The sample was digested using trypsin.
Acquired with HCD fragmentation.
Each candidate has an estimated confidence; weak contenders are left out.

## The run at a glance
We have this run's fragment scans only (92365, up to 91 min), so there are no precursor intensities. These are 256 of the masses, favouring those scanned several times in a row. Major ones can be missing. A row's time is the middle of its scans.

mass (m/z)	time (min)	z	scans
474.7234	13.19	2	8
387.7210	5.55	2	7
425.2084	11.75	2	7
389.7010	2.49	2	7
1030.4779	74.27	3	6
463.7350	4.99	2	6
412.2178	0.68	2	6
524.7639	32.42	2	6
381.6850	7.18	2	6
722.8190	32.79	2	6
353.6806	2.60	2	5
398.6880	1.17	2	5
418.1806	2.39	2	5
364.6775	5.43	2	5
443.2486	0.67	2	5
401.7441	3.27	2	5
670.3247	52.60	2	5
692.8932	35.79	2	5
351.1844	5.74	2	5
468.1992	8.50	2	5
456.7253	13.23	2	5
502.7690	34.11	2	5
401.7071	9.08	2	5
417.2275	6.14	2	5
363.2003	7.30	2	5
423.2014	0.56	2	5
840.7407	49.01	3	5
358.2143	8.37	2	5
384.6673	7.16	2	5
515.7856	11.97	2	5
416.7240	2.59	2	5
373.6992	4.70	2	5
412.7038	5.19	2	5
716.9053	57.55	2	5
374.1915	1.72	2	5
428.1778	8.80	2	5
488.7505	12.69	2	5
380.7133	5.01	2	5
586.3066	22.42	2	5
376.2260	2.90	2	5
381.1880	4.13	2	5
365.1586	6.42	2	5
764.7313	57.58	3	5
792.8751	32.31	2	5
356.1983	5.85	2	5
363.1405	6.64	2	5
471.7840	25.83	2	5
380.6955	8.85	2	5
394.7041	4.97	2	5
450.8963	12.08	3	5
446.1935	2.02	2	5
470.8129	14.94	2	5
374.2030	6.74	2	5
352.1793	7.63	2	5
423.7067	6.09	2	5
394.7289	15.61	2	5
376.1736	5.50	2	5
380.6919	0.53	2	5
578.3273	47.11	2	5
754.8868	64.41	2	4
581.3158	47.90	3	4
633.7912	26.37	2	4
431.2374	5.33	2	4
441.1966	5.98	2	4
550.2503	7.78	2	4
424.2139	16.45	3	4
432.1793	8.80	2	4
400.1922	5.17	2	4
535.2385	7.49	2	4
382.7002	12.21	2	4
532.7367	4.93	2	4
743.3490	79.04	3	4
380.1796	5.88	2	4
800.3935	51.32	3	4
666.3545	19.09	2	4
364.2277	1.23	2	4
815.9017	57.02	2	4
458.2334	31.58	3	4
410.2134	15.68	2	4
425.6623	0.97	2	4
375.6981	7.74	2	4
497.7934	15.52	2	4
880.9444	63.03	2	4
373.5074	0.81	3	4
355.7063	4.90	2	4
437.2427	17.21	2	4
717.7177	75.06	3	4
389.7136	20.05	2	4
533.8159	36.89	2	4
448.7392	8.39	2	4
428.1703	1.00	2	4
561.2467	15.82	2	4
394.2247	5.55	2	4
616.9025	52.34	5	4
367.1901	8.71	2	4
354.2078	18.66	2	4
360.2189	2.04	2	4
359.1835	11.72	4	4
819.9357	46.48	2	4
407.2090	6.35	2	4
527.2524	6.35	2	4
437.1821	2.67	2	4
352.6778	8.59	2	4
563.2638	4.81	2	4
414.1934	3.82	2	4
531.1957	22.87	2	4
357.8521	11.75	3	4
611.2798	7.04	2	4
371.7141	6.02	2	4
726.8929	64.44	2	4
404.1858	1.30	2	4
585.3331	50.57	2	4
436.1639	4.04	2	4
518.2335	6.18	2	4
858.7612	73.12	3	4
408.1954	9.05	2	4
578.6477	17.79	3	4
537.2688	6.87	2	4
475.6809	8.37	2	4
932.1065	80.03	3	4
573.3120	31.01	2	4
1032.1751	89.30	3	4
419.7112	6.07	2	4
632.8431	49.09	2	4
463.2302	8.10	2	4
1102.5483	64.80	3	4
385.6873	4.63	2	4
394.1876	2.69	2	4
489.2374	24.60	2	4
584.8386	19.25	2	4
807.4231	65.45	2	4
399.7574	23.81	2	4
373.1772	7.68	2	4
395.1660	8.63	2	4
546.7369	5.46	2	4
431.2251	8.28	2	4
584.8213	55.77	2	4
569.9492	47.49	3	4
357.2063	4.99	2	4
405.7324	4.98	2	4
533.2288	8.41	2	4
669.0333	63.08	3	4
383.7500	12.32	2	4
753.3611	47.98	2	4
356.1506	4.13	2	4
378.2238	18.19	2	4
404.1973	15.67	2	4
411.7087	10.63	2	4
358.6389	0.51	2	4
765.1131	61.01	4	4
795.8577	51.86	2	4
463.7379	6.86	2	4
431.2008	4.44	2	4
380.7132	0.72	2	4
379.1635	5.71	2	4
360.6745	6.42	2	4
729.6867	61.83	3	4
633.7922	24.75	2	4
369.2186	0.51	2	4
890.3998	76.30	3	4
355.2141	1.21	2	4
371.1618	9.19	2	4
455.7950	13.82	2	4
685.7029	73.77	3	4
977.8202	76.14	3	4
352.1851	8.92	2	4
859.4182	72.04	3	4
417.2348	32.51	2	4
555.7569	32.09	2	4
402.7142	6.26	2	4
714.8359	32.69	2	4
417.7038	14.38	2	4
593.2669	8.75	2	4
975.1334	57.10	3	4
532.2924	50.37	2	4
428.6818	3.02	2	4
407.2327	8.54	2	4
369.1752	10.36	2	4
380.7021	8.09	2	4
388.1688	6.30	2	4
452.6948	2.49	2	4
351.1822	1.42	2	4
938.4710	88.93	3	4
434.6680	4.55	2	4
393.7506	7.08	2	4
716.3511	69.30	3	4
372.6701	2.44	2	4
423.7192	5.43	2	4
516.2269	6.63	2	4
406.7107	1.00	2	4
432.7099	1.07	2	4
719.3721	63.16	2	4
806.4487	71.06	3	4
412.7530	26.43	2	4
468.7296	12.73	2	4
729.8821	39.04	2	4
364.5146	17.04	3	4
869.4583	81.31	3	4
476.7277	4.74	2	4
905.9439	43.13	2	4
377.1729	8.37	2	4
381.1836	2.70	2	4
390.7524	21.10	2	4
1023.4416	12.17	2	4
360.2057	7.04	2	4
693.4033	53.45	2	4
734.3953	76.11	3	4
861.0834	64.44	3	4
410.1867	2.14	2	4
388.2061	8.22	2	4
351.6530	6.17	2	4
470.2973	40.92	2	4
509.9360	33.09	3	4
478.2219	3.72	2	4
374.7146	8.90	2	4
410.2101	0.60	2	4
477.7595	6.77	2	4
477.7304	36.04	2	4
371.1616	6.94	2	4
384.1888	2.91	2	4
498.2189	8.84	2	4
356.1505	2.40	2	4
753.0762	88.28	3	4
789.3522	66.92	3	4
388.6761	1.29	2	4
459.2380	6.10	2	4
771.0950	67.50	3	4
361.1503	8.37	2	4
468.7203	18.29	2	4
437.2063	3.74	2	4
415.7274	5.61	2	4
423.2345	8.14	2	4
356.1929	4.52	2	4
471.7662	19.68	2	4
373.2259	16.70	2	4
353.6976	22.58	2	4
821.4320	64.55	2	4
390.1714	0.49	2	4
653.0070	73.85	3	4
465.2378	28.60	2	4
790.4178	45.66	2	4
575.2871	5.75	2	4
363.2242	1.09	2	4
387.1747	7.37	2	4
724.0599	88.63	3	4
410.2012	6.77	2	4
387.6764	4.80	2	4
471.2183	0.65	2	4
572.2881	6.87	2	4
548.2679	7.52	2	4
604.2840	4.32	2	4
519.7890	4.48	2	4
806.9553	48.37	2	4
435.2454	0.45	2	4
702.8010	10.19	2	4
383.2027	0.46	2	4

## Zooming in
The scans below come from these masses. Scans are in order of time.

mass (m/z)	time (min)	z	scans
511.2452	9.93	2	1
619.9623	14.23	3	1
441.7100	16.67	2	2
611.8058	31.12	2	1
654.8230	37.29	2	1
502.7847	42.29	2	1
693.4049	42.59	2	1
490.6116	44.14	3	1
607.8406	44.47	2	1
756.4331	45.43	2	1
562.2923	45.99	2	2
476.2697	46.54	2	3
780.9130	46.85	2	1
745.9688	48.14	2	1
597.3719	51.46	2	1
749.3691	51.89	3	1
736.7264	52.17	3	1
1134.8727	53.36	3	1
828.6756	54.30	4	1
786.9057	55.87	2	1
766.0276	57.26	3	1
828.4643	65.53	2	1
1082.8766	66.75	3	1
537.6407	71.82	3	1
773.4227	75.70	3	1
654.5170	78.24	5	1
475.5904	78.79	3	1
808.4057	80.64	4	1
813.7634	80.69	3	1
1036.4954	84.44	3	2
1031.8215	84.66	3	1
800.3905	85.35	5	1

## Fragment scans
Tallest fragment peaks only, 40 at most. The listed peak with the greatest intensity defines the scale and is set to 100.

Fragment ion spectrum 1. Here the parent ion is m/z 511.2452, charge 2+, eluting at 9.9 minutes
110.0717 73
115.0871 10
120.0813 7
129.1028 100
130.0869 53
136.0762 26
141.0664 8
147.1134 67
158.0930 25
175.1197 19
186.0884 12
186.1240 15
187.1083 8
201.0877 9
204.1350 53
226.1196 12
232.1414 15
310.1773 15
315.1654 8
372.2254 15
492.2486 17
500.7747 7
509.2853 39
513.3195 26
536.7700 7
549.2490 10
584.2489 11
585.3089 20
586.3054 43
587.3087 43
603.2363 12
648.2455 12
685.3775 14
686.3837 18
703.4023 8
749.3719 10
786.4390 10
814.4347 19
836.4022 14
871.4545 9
Interpreted peaks: 147.1134 y1, 549.2490 y5, 749.3719 y7, 836.4022 y8, 186.0884 b2, 129.1028 y1-H2O, 130.0869 y1-NH3, 158.0930 a2
Putative peptide: NASSIDESAK (0.75) / NASSMRGNGK (0.15)

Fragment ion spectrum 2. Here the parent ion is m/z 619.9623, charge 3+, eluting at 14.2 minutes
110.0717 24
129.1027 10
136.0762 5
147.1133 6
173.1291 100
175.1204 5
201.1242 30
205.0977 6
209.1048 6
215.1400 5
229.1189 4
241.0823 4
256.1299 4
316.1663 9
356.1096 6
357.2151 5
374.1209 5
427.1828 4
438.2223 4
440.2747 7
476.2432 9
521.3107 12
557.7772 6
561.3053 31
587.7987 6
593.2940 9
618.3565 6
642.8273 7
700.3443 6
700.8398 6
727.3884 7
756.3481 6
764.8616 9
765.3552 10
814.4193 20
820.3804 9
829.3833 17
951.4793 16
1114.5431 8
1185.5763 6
Interpreted peaks: 147.1133 y1, 440.2747 y3, 814.4193 y7, 951.4793 y8, 476.2432 y8++, 1114.5431 y9, 557.7772 y9++, 1185.5763 y10, 593.2940 y10++, 642.8273 y11++, 700.3443 y12++, 764.8616 y13++, 829.3833 y14++, 201.1242 b2, 129.1027 y1-H2O, 756.3481 y13-NH3++, 820.3804 y14-H2O++, 173.1291 a2, 356.1096 int EED-H2O, 374.1209 int EED, 110.0717 imm H, 136.0762 imm Y, 700.8398 y12++ isotope
Putative peptide: SLEEDVAYHTTGDHRK (0.99)

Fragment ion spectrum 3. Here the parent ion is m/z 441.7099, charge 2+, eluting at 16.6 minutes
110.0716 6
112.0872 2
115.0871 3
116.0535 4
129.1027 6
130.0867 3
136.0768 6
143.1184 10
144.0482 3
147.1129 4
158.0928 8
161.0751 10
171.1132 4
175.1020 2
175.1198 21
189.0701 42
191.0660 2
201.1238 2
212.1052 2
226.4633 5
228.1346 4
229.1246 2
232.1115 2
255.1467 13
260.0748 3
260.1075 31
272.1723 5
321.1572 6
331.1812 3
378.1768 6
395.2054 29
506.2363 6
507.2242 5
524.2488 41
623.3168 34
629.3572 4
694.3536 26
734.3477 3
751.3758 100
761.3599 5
Interpreted peaks: 175.1198 y1, 395.2054 y3, 524.2488 y4, 623.3168 y5, 694.3536 y6, 751.3758 y7, 189.0701 b2, 260.1075 b3, 158.0928 y1-NH3, 321.1572 y2-NH3, 378.1768 y3-NH3, 506.2363 y4-H2O, 507.2242 y4-NH3, 734.3477 y7-NH3, 161.0751 a2, 232.1115 a3, 143.1184 int AV-CO, 171.1132 int AV, 228.1346 int GAV, 112.0872 imm R-NH3, 136.0768 imm Y
Putative peptide: MGAVEGYR (0.98)

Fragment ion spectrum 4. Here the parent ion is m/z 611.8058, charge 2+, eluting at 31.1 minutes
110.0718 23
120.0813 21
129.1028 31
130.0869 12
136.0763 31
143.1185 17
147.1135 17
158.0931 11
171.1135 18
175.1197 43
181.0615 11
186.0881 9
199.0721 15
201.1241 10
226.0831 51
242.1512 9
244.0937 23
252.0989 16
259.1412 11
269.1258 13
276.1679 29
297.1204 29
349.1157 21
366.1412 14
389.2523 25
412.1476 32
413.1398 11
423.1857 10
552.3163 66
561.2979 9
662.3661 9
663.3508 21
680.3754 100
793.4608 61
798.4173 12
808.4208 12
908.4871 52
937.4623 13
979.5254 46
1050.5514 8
Interpreted peaks: 175.1197 y1, 276.1679 y2, 389.2523 y3, 552.3163 y4, 680.3754 y5, 793.4608 y6, 908.4871 y7, 979.5254 y8, 244.0937 b2, 158.0931 y1-NH3, 259.1412 y2-NH3, 662.3661 y5-H2O, 663.3508 y5-NH3, 226.0831 b2-H2O, 297.1204 b3-H2O, 412.1476 b4-H2O, 186.0881 int NA, 242.1512 int IQ, 136.0763 imm Y
Putative peptide: ENADIQYITR (0.99)

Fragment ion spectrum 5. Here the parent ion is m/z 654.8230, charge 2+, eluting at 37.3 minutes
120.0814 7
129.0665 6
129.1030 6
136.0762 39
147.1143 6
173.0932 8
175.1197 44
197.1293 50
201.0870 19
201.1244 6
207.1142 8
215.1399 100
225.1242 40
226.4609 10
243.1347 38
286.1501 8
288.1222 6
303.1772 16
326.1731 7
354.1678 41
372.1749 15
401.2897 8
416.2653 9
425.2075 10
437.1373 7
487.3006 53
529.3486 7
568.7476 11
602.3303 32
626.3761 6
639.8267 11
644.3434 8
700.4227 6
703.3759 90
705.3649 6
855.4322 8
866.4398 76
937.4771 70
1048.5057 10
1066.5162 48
Interpreted peaks: 175.1197 y1, 303.1772 y2, 416.2653 y3, 487.3006 y4, 602.3303 y5, 703.3759 y6, 866.4398 y7, 937.4771 y8, 1066.5162 y9, 243.1347 b2, 372.1749 b3, 286.1501 y2-NH3, 1048.5057 y9-H2O, 225.1242 b2-H2O, 354.1678 b3-H2O, 425.2075 b4-H2O, 215.1399 a2, 173.0932 int EA-CO, 201.0870 int EA, 288.1222 int TDA, 136.0762 imm Y
Putative peptide: ELEAYTDAIQR (0.99)

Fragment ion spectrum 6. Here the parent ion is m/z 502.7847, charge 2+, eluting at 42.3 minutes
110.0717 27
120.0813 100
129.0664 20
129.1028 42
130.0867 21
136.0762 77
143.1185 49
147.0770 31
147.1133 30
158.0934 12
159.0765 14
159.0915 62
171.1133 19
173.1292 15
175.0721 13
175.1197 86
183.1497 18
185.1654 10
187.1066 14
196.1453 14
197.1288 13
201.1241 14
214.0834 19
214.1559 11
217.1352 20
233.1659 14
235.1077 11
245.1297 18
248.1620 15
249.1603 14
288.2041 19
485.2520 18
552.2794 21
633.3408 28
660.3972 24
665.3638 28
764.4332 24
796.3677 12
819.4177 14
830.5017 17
Interpreted peaks: 147.1133 y1, 248.1620 y2, 660.3972 y6, 830.5017 y8, 175.0721 b2, 129.1028 y1-H2O, 130.0867 y1-NH3, 214.0834 b3-H2O, 147.0770 a2
Putative peptide: SSGLADILTK (0.90)

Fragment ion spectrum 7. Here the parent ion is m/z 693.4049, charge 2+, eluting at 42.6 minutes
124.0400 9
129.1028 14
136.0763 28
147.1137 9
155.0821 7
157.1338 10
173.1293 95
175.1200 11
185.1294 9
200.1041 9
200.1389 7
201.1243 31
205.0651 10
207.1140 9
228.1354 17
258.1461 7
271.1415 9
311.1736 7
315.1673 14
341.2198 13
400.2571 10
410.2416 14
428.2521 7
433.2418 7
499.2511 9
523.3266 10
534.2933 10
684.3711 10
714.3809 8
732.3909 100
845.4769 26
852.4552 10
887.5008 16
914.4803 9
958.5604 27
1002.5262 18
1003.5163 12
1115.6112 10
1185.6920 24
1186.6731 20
Interpreted peaks: 147.1137 y1, 433.2418 y4, 534.2933 y5, 732.3909 y7, 845.4769 y8, 958.5604 y9, 1185.6920 y12, 201.1243 b2, 258.1461 b3, 315.1673 b4, 428.2521 b5, 129.1028 y1-H2O, 714.3809 y7-H2O, 410.2416 b5-H2O, 523.3266 b6-H2O, 173.1293 a2, 400.2571 a5, 200.1041 int AQ, 228.1354 int GGI, 341.2198 int GGIL, 499.2511 int PTTAQ
Putative peptide: TVGGILLPTTAQSK (0.99)

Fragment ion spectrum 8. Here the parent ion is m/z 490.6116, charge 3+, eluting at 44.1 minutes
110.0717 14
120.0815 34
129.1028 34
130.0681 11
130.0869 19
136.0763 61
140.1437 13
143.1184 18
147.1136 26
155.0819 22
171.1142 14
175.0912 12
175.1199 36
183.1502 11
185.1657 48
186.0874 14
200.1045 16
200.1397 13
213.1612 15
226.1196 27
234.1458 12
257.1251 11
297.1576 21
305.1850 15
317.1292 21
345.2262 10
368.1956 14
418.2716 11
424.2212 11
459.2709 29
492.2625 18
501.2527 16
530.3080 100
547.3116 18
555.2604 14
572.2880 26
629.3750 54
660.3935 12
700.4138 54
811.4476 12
Interpreted peaks: 147.1136 y1, 234.1458 y2, 305.1850 y3, 418.2716 y4, 547.3116 y5, 660.3935 y6, 213.1612 b2, 129.1028 y1-H2O, 130.0869 y1-NH3, 185.1657 a2, 200.1045 int GAA, 226.1196 int PGA, 297.1576 int PGAA, 368.1956 int PGAAA
Putative peptide: IVPGAAATEIELASK (0.99)
Looks chimeric with: MANIAAAQAVANAVR/3 at m/z 490.93, with 175.1199 y1, 317.1292 b3, 345.2262 y3, 459.2709 y4, 501.2527 b5, 530.3080 y5, 572.2880 b6, 629.3750 y6, 700.4138 y7

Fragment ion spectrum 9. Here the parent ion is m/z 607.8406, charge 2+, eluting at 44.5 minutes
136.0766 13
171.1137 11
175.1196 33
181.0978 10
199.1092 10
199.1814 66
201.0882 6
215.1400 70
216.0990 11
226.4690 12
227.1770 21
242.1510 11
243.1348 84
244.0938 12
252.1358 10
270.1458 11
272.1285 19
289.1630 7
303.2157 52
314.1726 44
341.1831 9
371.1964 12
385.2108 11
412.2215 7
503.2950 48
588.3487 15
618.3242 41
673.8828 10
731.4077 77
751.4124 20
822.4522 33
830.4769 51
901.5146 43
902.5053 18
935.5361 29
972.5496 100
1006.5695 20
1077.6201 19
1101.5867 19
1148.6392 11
Interpreted peaks: 175.1196 y1, 289.1630 y2, 503.2950 y4, 618.3242 y5, 731.4077 y6, 830.4769 y7, 901.5146 y8, 972.5496 y9, 1101.5867 y10, 243.1348 b2, 314.1726 b3, 385.2108 b4, 215.1400 a2, 171.1137 int AV, 201.0882 int EA, 242.1510 int AAV, 371.1964 int EAAV
Putative peptide: IEAAVLDTLNR (0.99)

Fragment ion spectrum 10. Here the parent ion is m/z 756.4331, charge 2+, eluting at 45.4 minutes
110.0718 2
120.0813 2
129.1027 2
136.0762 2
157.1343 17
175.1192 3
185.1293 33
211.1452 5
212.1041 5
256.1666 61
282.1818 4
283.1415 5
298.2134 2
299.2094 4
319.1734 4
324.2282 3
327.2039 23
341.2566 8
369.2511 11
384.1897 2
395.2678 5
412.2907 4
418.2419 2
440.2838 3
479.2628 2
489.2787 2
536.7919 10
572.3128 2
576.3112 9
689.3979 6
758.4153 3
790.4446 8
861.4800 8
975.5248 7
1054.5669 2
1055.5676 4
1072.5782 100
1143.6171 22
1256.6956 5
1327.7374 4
Interpreted peaks: 175.1192 y1, 319.1734 y3, 418.2419 y4, 489.2787 y5, 576.3112 y6, 689.3979 y7, 790.4446 y8, 861.4800 y9, 975.5248 y10, 1072.5782 y11, 536.7919 y11++, 1143.6171 y12, 572.3128 y12++, 1256.6956 y13, 1327.7374 y14, 185.1293 b2, 256.1666 b3, 369.2511 b4, 440.2838 b5, 479.2628 y10-H2O++, 1054.5669 y11-H2O, 157.1343 a2, 341.2566 a4, 412.2907 a5, 212.1041 int PN, 282.1818 int LAP, 283.1415 int APN, 298.2134 int IAL, 384.1897 int PNAT
Putative peptide: AIALAPNATISAVGSR (0.99)

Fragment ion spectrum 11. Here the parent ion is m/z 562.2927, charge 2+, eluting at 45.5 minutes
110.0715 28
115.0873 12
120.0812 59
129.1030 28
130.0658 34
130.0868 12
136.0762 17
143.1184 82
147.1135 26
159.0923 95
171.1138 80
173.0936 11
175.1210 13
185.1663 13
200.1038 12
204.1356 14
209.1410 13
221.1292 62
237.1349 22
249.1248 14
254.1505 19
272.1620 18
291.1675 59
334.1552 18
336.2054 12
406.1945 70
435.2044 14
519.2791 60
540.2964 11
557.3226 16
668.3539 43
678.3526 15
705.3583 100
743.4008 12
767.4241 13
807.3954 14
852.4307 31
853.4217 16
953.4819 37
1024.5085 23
Interpreted peaks: 147.1135 y1, 204.1356 y2, 291.1675 y3, 406.1945 y4, 519.2791 y5, 705.3583 y6, 852.4307 y7, 953.4819 y8, 1024.5085 y9, 171.1138 b2, 272.1620 b3, 129.1030 y1-H2O, 130.0868 y1-NH3, 254.1505 b3-H2O, 143.1184 a2, 173.0936 int AT, 221.1292 int TF-CO, 249.1248 int TF, 334.1552 int FW, 435.2044 int TFW, 120.0812 imm F, 159.0923 imm W
Putative peptide: VATFWIDSGK (0.99)

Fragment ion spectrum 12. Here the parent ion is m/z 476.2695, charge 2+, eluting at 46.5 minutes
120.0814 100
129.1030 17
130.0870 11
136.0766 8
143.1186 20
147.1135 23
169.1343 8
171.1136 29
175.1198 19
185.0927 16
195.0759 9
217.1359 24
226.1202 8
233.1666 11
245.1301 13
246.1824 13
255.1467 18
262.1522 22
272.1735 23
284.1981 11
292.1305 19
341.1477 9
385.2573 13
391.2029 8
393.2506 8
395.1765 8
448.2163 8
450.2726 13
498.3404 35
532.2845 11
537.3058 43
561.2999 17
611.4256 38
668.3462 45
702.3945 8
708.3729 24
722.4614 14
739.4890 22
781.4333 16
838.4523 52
Interpreted peaks: 147.1135 y1, 246.1824 y2, 393.2506 y3, 450.2726 y4, 537.3058 y5, 668.3462 y6, 781.4333 y7, 838.4523 y8, 171.1136 b2, 284.1981 b3, 129.1030 y1-H2O, 130.0870 y1-NH3, 143.1186 a2, 292.1305 int SGF, 120.0814 imm F
Putative peptide: LGLMSGFVK (0.99)

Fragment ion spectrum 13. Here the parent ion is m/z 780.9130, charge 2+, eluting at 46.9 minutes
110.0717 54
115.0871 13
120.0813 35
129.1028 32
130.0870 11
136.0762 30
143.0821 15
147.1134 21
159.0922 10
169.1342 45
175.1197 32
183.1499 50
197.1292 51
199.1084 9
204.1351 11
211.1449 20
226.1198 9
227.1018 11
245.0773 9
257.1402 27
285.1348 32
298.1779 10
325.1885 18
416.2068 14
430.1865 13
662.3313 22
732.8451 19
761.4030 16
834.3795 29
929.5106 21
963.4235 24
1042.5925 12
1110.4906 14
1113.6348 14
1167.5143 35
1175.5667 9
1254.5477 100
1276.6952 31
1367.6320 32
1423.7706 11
Interpreted peaks: 175.1197 y1, 929.5106 y9, 1042.5925 y10, 1113.6348 y11, 1276.6952 y12, 1423.7706 y13, 285.1348 b2, 430.1865 b3-H2O, 257.1402 a2, 110.0717 imm H, 120.0813 imm F, 136.0762 imm Y
Putative peptide: HFYALGAGVIEEVR (0.65) / HFYAIGAGVIEEVR (0.25)

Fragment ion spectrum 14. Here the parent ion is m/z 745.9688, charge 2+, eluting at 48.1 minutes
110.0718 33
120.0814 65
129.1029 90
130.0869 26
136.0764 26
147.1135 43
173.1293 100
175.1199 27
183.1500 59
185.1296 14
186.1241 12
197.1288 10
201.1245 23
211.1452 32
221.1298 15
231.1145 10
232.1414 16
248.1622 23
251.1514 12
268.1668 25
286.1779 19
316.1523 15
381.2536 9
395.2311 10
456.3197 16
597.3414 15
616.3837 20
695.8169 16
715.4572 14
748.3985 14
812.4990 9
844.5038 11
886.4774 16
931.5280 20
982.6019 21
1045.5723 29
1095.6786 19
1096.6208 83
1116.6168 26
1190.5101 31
Interpreted peaks: 147.1135 y1, 456.3197 y4, 812.4990 y7, 982.6019 y9, 1095.6786 y10, 186.1241 b2, 616.3837 b12++, 129.1029 y1-H2O, 130.0869 y1-NH3
Putative peptide: GKPILGIIDQPVLK (0.99)

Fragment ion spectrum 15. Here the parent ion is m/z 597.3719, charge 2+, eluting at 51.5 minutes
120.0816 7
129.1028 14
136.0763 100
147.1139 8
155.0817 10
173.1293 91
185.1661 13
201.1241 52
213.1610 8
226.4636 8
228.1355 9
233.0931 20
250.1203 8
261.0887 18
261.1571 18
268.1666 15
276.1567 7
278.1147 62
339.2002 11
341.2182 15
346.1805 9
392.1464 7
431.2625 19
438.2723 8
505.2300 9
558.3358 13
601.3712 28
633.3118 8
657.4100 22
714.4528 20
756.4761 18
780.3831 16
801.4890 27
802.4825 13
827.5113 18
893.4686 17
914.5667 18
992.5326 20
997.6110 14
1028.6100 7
Interpreted peaks: 346.1805 y3, 558.3358 y5, 657.4100 y6, 756.4761 y7, 827.5113 y8, 997.6110 y10, 438.2723 b5
Putative peptide: VPGLAVVIVGNR (0.90)
Looks chimeric with: YNLSLGLGLNK/2 at m/z 596.34, with 147.1139 y1, 261.1571 y2, 278.1147 b2, 431.2625 y4, 601.3712 y6, 714.4528 y7, 801.4890 y8, 914.5667 y9, 1028.6100 y10

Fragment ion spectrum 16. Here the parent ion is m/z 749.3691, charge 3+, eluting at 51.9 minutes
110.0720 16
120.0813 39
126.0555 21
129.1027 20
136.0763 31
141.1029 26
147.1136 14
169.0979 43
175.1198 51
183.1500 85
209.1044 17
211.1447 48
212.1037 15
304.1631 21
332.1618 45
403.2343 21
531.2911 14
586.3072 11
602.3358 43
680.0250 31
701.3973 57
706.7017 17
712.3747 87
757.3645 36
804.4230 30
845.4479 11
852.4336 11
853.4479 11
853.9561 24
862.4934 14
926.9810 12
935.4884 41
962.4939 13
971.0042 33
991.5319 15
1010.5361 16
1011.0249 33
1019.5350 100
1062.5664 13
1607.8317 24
Interpreted peaks: 147.1136 y1, 602.3358 y5, 862.4934 y7, 991.5319 y8, 1062.5664 y9, 209.1044 b2, 586.3072 b5, 757.3645 b7, 129.1027 y1-H2O, 110.0720 imm H, 120.0813 imm F, 136.0763 imm Y
Putative peptide: AHTYLGNPSNEAEIFPNMLK (0.90)

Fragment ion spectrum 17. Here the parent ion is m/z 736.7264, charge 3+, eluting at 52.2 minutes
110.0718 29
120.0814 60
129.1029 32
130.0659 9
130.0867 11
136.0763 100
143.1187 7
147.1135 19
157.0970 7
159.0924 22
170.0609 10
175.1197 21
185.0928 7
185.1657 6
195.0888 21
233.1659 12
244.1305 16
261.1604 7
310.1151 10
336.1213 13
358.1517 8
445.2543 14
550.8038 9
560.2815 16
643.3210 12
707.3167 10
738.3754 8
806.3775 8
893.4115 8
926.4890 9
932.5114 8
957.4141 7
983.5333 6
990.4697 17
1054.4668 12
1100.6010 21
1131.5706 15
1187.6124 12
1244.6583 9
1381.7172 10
Interpreted peaks: 175.1197 y1, 1131.5706 y9, 1244.6583 y10, 1381.7172 y11, 926.4890 y16++, 244.1305 b3, 110.0718 imm H
Putative peptide: SGVLGVTNVHLTDEEIQQLR (0.90)
Looks chimeric with: GDYFLVGHDFPSYM(ox)DAQAR/3 at m/z 735.66, with 336.1213 b3, 445.2543 y4, 560.2815 y5, 707.3167 y6, 957.4141 y8, 1054.4668 y9

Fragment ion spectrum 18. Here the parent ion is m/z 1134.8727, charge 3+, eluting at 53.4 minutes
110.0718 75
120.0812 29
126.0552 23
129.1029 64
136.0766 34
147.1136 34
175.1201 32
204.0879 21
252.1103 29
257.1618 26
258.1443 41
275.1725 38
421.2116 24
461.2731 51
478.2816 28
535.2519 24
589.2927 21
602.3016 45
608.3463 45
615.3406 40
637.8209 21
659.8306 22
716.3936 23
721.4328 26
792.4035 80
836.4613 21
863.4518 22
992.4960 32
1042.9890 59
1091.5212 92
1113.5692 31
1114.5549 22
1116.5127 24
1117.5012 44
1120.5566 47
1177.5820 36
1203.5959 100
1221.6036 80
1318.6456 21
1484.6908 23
Interpreted peaks: 147.1136 y1, 275.1725 y2, 461.2731 y4, 608.3463 y5, 721.4328 y6, 836.4613 y7, 1113.5692 y9, 1484.6908 y12, 1042.9890 y17++, 1091.5212 y18++, 252.1103 b2, 478.2816 b4, 615.3406 b5, 716.3936 b6, 863.4518 b7, 992.4960 b8, 1120.5566 b9, 1221.6036 b10, 1318.6456 b11, 659.8306 b11++, 129.1029 y1-H2O, 257.1618 y2-H2O, 258.1443 y2-NH3, 1203.5959 b10-H2O, 602.3016 b10-H2O++, 421.2116 int PPPE, 535.2519 int PPPEN, 110.0718 imm H, 120.0812 imm F, 136.0766 imm Y
Putative peptide: HNLLHTFEQTPPPENYNQENYDIFSVQK (0.75) / something unlisted (0.25)

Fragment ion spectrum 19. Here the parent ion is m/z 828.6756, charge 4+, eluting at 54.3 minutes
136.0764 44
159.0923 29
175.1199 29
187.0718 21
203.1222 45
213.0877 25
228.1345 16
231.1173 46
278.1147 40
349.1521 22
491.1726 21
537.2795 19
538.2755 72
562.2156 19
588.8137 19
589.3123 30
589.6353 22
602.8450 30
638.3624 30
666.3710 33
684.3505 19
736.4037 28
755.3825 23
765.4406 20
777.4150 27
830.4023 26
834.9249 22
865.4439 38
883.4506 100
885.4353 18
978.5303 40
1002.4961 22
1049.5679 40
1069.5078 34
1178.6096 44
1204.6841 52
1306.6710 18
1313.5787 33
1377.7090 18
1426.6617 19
Interpreted peaks: 175.1199 y1, 538.2755 y4, 666.3710 y5, 765.4406 y6, 1204.6841 y10, 602.8450 y10++, 638.3624 y11++, 777.4150 y13++, 834.9249 y14++, 883.4506 y15++, 187.0718 b2, 1002.4961 b11-H2O, 213.0877 int PD, 228.1345 int LN, 562.2156 int PDYDA, 136.0764 imm Y, 159.0923 imm W
Putative peptide: EGAPTAVSHGLWLNIPDYDAPTQLVKPHER (0.90)
Looks chimeric with: MVIDEGQEAFGFTGR/2 at m/z 828.89, with 231.1173 b2, 537.2795 y5, 684.3505 y6, 755.3825 y7, 1069.5078 y10, 1313.5787 y12, 1426.6617 y13

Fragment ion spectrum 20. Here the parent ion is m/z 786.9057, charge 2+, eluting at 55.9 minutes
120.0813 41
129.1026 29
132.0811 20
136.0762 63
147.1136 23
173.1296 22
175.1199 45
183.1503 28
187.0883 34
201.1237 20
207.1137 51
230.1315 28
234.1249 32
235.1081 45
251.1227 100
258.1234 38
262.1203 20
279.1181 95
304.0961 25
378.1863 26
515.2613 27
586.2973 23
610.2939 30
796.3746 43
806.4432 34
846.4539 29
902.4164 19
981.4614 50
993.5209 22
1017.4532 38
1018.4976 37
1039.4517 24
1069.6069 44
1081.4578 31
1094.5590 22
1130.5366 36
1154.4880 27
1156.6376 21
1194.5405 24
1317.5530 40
Interpreted peaks: 147.1136 y1, 515.2613 b6, 129.1026 y1-H2O, 201.1237 y2-NH3
Putative peptide: KASGNGDIKDNSAPAK (0.50) / something unlisted (0.50)

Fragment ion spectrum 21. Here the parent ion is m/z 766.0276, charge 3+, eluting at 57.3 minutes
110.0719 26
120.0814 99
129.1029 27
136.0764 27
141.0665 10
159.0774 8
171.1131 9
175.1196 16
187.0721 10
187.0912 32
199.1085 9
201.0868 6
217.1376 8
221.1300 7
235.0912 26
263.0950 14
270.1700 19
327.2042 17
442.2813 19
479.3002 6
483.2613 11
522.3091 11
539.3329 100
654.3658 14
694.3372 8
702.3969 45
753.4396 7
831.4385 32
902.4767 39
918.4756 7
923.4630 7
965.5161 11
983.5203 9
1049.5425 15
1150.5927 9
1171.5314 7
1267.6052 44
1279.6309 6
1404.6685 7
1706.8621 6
Interpreted peaks: 175.1196 y1, 1267.6052 y11, 1404.6685 y12, 923.4630 y17++, 187.0721 b2, 159.0774 a2, 110.0719 imm H, 120.0814 imm F
Putative peptide: ADFDATVGIHPTSAEEFVTMR isolated at M+2 (0.65) / something unlisted (0.35)

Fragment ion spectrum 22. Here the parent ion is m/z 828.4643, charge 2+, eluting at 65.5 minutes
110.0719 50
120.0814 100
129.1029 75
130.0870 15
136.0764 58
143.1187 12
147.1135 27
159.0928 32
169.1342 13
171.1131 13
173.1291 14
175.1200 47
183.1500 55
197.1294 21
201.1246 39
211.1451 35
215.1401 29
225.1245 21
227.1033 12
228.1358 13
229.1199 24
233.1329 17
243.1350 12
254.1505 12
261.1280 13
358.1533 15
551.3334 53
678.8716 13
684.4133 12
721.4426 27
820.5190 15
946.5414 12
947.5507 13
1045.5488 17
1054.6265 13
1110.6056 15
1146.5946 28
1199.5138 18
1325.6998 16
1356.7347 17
Interpreted peaks: 147.1135 y1, 1045.5488 y9, 1146.5946 y10, 1356.7347 y12, 678.8716 y12++, 201.1246 b2, 129.1029 y1-H2O, 130.0870 y1-NH3, 173.1291 a2
Putative peptide: LSVPLTGEELDIIEK (0.90)

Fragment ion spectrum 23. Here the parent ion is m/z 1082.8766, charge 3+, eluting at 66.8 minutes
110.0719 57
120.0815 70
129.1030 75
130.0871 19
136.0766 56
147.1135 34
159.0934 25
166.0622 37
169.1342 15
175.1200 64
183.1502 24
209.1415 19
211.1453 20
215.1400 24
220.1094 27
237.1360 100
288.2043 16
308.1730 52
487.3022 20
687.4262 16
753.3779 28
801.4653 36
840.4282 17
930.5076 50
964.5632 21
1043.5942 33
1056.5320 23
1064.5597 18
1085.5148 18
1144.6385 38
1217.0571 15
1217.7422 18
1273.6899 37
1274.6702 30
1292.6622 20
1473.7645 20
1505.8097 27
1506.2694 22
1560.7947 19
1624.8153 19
Interpreted peaks: 175.1200 y1, 288.2043 y2, 487.3022 y4, 687.4262 y6, 801.4653 y7, 930.5076 y8, 1043.5942 y9, 1144.6385 y10, 1273.6899 y11, 1624.8153 y14, 237.1360 b2, 308.1730 b3, 1064.5597 b10, 1292.6622 b12, 840.4282 b17++, 1274.6702 b12-H2O, 753.3779 b15-H2O++, 209.1415 a2, 215.1400 int LT, 110.0719 imm H, 120.0815 imm F
Putative peptide: VHALTDGRDVLDGSSVGFM(ox)ETLENSLAQLR (0.99)

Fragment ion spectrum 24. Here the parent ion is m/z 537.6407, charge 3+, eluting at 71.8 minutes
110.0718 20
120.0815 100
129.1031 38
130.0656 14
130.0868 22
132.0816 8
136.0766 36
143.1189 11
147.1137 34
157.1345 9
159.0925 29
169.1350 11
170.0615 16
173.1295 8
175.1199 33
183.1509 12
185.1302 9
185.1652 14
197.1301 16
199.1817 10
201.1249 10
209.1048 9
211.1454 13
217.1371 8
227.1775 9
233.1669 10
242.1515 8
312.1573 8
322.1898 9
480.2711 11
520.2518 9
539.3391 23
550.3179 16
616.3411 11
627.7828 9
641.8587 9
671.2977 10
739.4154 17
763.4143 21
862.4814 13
Interpreted peaks: no ion series assigned
Putative peptide: unidentified

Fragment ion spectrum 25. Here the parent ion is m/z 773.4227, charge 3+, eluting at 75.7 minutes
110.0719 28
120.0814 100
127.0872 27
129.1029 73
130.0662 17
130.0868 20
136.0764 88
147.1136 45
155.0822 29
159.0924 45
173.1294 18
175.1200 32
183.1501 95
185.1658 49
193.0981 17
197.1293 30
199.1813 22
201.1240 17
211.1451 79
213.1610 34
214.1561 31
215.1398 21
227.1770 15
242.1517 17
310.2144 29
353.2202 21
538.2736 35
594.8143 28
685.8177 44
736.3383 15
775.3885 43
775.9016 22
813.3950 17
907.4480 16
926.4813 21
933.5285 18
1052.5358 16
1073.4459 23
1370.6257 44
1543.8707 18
Interpreted peaks: 147.1136 y1, 933.5285 y8, 1543.8707 y14, 242.1517 b2, 129.1029 y1-H2O, 130.0868 y1-NH3, 214.1561 a2, 120.0814 imm F
Putative peptide: QLGVEFTPLAESIKETVESLK (0.60) / something unlisted (0.40)

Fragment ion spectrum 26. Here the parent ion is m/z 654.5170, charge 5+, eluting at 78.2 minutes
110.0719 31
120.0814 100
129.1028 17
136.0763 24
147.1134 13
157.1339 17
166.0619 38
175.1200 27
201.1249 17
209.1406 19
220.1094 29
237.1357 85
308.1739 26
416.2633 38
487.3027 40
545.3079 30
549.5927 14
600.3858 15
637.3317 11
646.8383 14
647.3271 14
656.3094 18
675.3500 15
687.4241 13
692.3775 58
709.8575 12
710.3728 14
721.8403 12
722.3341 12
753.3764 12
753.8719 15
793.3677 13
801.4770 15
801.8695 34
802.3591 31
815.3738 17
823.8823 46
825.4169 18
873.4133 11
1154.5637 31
Interpreted peaks: 175.1200 y1, 416.2633 y3, 487.3027 y4, 600.3858 y5, 687.4241 y6, 656.3094 y11++, 721.8403 y12++, 823.8823 y14++, 873.4133 y15++, 237.1357 b2, 308.1739 b3, 637.3317 b6, 646.8383 b12++, 675.3500 b13++, 815.3738 y14-NH3++, 709.8575 b14-H2O++, 753.3764 b15-H2O++, 753.8719 b15-NH3++, 209.1406 a2, 201.1249 int SL, 110.0719 imm H, 120.0814 imm F
Putative peptide: VHALTDGRDVLDGSSVGFMETLENSLAQLR + a calcium ion in place of two protons (+37.947 Da) (site open) (0.40) / something unlisted (0.60)

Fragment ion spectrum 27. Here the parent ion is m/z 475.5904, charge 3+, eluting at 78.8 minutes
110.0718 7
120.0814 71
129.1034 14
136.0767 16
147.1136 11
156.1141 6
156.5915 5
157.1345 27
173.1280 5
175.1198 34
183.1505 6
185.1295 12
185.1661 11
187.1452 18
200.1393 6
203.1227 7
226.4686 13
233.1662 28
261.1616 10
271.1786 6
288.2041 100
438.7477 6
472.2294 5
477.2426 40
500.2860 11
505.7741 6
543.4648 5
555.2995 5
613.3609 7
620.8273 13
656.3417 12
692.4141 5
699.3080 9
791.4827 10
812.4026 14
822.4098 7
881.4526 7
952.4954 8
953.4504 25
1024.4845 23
Interpreted peaks: 175.1198 y1, 288.2041 y2, 500.2860 y4, 613.3609 y5, 505.7741 y8++, 555.2995 y9++, 620.8273 y10++, 656.3417 y11++, 185.1295 b2, 812.4026 b7, 271.1786 y2-NH3, 157.1345 a2, 233.1662 int LF-CO, 261.1616 int LF, 120.0814 imm F
Putative peptide: LAMVLFDIPDIR + a sodium ion in place of a proton (+21.982 Da) (site open) (0.90)

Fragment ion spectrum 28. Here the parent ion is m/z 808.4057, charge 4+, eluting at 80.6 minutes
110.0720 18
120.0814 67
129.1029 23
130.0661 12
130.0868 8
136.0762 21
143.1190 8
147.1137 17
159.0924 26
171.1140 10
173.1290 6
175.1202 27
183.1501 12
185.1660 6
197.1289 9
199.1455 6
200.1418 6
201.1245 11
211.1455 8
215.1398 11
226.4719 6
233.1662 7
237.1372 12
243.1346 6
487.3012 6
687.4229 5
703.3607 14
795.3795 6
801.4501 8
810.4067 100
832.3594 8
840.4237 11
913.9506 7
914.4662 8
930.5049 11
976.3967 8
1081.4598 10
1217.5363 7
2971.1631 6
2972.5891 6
Compared with scan 23, this peptide measures about 16.01 Da lighter. The peaks in common include that scan's b2, b17++, y1, y4, y6, y7 and y8.
Interpreted peaks: 175.1202 y1, 487.3012 y4, 687.4229 y6, 801.4501 y7, 930.5049 y8, 237.1372 b2, 840.4237 b17++, 913.9506 b18++, 110.0720 imm H, 120.0814 imm F
Putative peptide: VHALTDGRDVLDGSSVGFMETLENSLAQLR (0.90)

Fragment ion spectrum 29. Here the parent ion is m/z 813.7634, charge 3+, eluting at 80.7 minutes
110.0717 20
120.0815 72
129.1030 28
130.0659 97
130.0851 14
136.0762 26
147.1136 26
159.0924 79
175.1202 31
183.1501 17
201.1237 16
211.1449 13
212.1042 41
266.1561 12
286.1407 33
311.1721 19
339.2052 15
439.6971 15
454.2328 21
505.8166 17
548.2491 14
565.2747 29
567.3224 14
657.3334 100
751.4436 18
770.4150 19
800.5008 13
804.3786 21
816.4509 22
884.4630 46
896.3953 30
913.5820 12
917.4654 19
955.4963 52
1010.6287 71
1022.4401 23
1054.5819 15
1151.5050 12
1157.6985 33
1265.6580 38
Interpreted peaks: 147.1136 y1, 800.5008 y7, 913.5820 y8, 1010.6287 y9, 505.8166 y9++, 1157.6985 y10, 565.2747 b5, 896.3953 b8, 129.1030 y1-H2O, 130.0851 y1-NH3, 548.2491 b5-NH3, 439.6971 b8-H2O++, 1151.5050 b10-H2O, 339.2052 int PLQ, 454.2328 int PLQD, 110.0717 imm H, 120.0815 imm F, 159.0924 imm W
Putative peptide: QHVEAPSM(ox)WSIFPLQDLLALK (0.90)
Looks chimeric with: LGDIEEFILM(ox)PNVANLPNVGDR/3 at m/z 814.75, with 175.1202 y1, 286.1407 b3, 657.3334 y6, 770.4150 y7, 804.3786 b7, 884.4630 y8, 917.4654 b8, 955.4963 y9, 1265.6580 y12

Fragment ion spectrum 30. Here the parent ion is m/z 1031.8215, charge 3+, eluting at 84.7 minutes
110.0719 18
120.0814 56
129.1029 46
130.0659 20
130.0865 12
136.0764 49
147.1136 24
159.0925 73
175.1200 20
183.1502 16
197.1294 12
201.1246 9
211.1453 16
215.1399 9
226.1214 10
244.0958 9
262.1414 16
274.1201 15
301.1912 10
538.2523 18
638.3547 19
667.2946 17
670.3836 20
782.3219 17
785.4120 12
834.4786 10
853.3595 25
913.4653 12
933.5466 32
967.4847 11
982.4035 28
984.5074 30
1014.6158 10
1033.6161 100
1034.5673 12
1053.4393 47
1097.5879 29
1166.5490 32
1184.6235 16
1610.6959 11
Interpreted peaks: 147.1136 y1, 262.1414 y2, 538.2523 y4, 667.2946 y5, 782.3219 y6, 853.3595 y7, 982.4035 y8, 1053.4393 y9, 1610.6959 y14, 670.3836 b6, 785.4120 b7, 913.4653 b8, 984.5074 b9, 1097.5879 b10, 1184.6235 b11, 129.1029 y1-H2O, 130.0865 y1-NH3, 967.4847 b9-NH3, 201.1246 int IS, 244.0958 int DQ, 274.1201 int SW, 120.0814 imm F, 159.0925 imm W
Putative peptide: KIEDAIDQAISWLDSNQLAEADEFEDK (0.99)

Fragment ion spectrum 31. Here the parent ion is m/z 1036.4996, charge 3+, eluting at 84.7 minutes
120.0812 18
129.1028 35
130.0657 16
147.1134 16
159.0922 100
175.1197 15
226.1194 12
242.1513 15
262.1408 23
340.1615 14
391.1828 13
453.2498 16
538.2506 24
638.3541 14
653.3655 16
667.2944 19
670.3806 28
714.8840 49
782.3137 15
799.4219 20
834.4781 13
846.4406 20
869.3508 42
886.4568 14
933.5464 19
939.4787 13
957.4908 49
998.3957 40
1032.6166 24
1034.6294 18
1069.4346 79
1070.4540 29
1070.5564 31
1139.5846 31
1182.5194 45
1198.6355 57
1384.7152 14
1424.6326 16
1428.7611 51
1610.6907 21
Interpreted peaks: no ion series assigned
Putative peptide: no confident match

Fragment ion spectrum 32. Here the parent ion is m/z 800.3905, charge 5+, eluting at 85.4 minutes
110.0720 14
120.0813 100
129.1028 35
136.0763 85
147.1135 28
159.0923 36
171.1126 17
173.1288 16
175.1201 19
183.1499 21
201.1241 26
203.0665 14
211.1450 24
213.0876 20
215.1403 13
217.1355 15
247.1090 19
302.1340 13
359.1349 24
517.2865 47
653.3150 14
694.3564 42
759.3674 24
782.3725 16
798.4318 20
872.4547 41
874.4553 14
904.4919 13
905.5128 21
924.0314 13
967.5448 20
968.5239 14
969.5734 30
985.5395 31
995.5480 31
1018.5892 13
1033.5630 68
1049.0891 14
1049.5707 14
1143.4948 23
Interpreted peaks: no ion series assigned
Putative peptide: no peptide assigned

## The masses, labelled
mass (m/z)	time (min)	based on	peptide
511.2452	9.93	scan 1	NASSIDESAK (uncertain)
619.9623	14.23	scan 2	SLEEDVAYHTTGDHRK
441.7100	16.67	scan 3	MGAVEGYR
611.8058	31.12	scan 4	ENADIQYITR
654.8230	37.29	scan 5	ELEAYTDAIQR
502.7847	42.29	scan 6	SSGLADILTK
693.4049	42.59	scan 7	TVGGILLPTTAQSK
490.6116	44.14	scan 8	IVPGAAATEIELASK
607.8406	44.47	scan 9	IEAAVLDTLNR
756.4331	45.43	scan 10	AIALAPNATISAVGSR
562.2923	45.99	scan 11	VATFWIDSGK
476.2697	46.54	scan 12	LGLMSGFVK
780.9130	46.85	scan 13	HFYALGAGVIEEVR (I or L uncertain)
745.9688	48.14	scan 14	GKPILGIIDQPVLK
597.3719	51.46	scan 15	VPGLAVVIVGNR
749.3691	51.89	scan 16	AHTYLGNPSNEAEIFPNMLK
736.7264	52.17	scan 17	SGVLGVTNVHLTDEEIQQLR
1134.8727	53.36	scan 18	HNLLHTFEQTPPPENYNQENYDIFSVQK (uncertain)
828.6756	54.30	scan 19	EGAPTAVSHGLWLNIPDYDAPTQLVKPHER
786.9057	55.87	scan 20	KASGNGDIKDNSAPAK (uncertain)
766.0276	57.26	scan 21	ADFDATVGIHPTSAEEFVTMR isolated at M+2 (uncertain)
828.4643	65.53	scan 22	LSVPLTGEELDIIEK
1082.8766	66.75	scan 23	VHALTDGRDVLDGSSVGFM(ox)ETLENSLAQLR
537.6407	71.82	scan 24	unassigned
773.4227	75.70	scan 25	QLGVEFTPLAESIKETVESLK (uncertain)
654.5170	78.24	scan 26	VHALTDGRDVLDGSSVGFMETLENSLAQLR with a calcium ion in place of two protons (+37.947 Da) (unlocalised) (only a guess)
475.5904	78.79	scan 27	LAMVLFDIPDIR, carrying a sodium ion in place of a proton (+21.982 Da) at an undetermined site
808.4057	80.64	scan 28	VHALTDGRDVLDGSSVGFMETLENSLAQLR
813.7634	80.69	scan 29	QHVEAPSM(ox)WSIFPLQDLLALK
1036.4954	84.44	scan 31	unassigned
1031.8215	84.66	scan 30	KIEDAIDQAISWLDSNQLAEADEFEDK
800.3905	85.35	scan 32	unassigned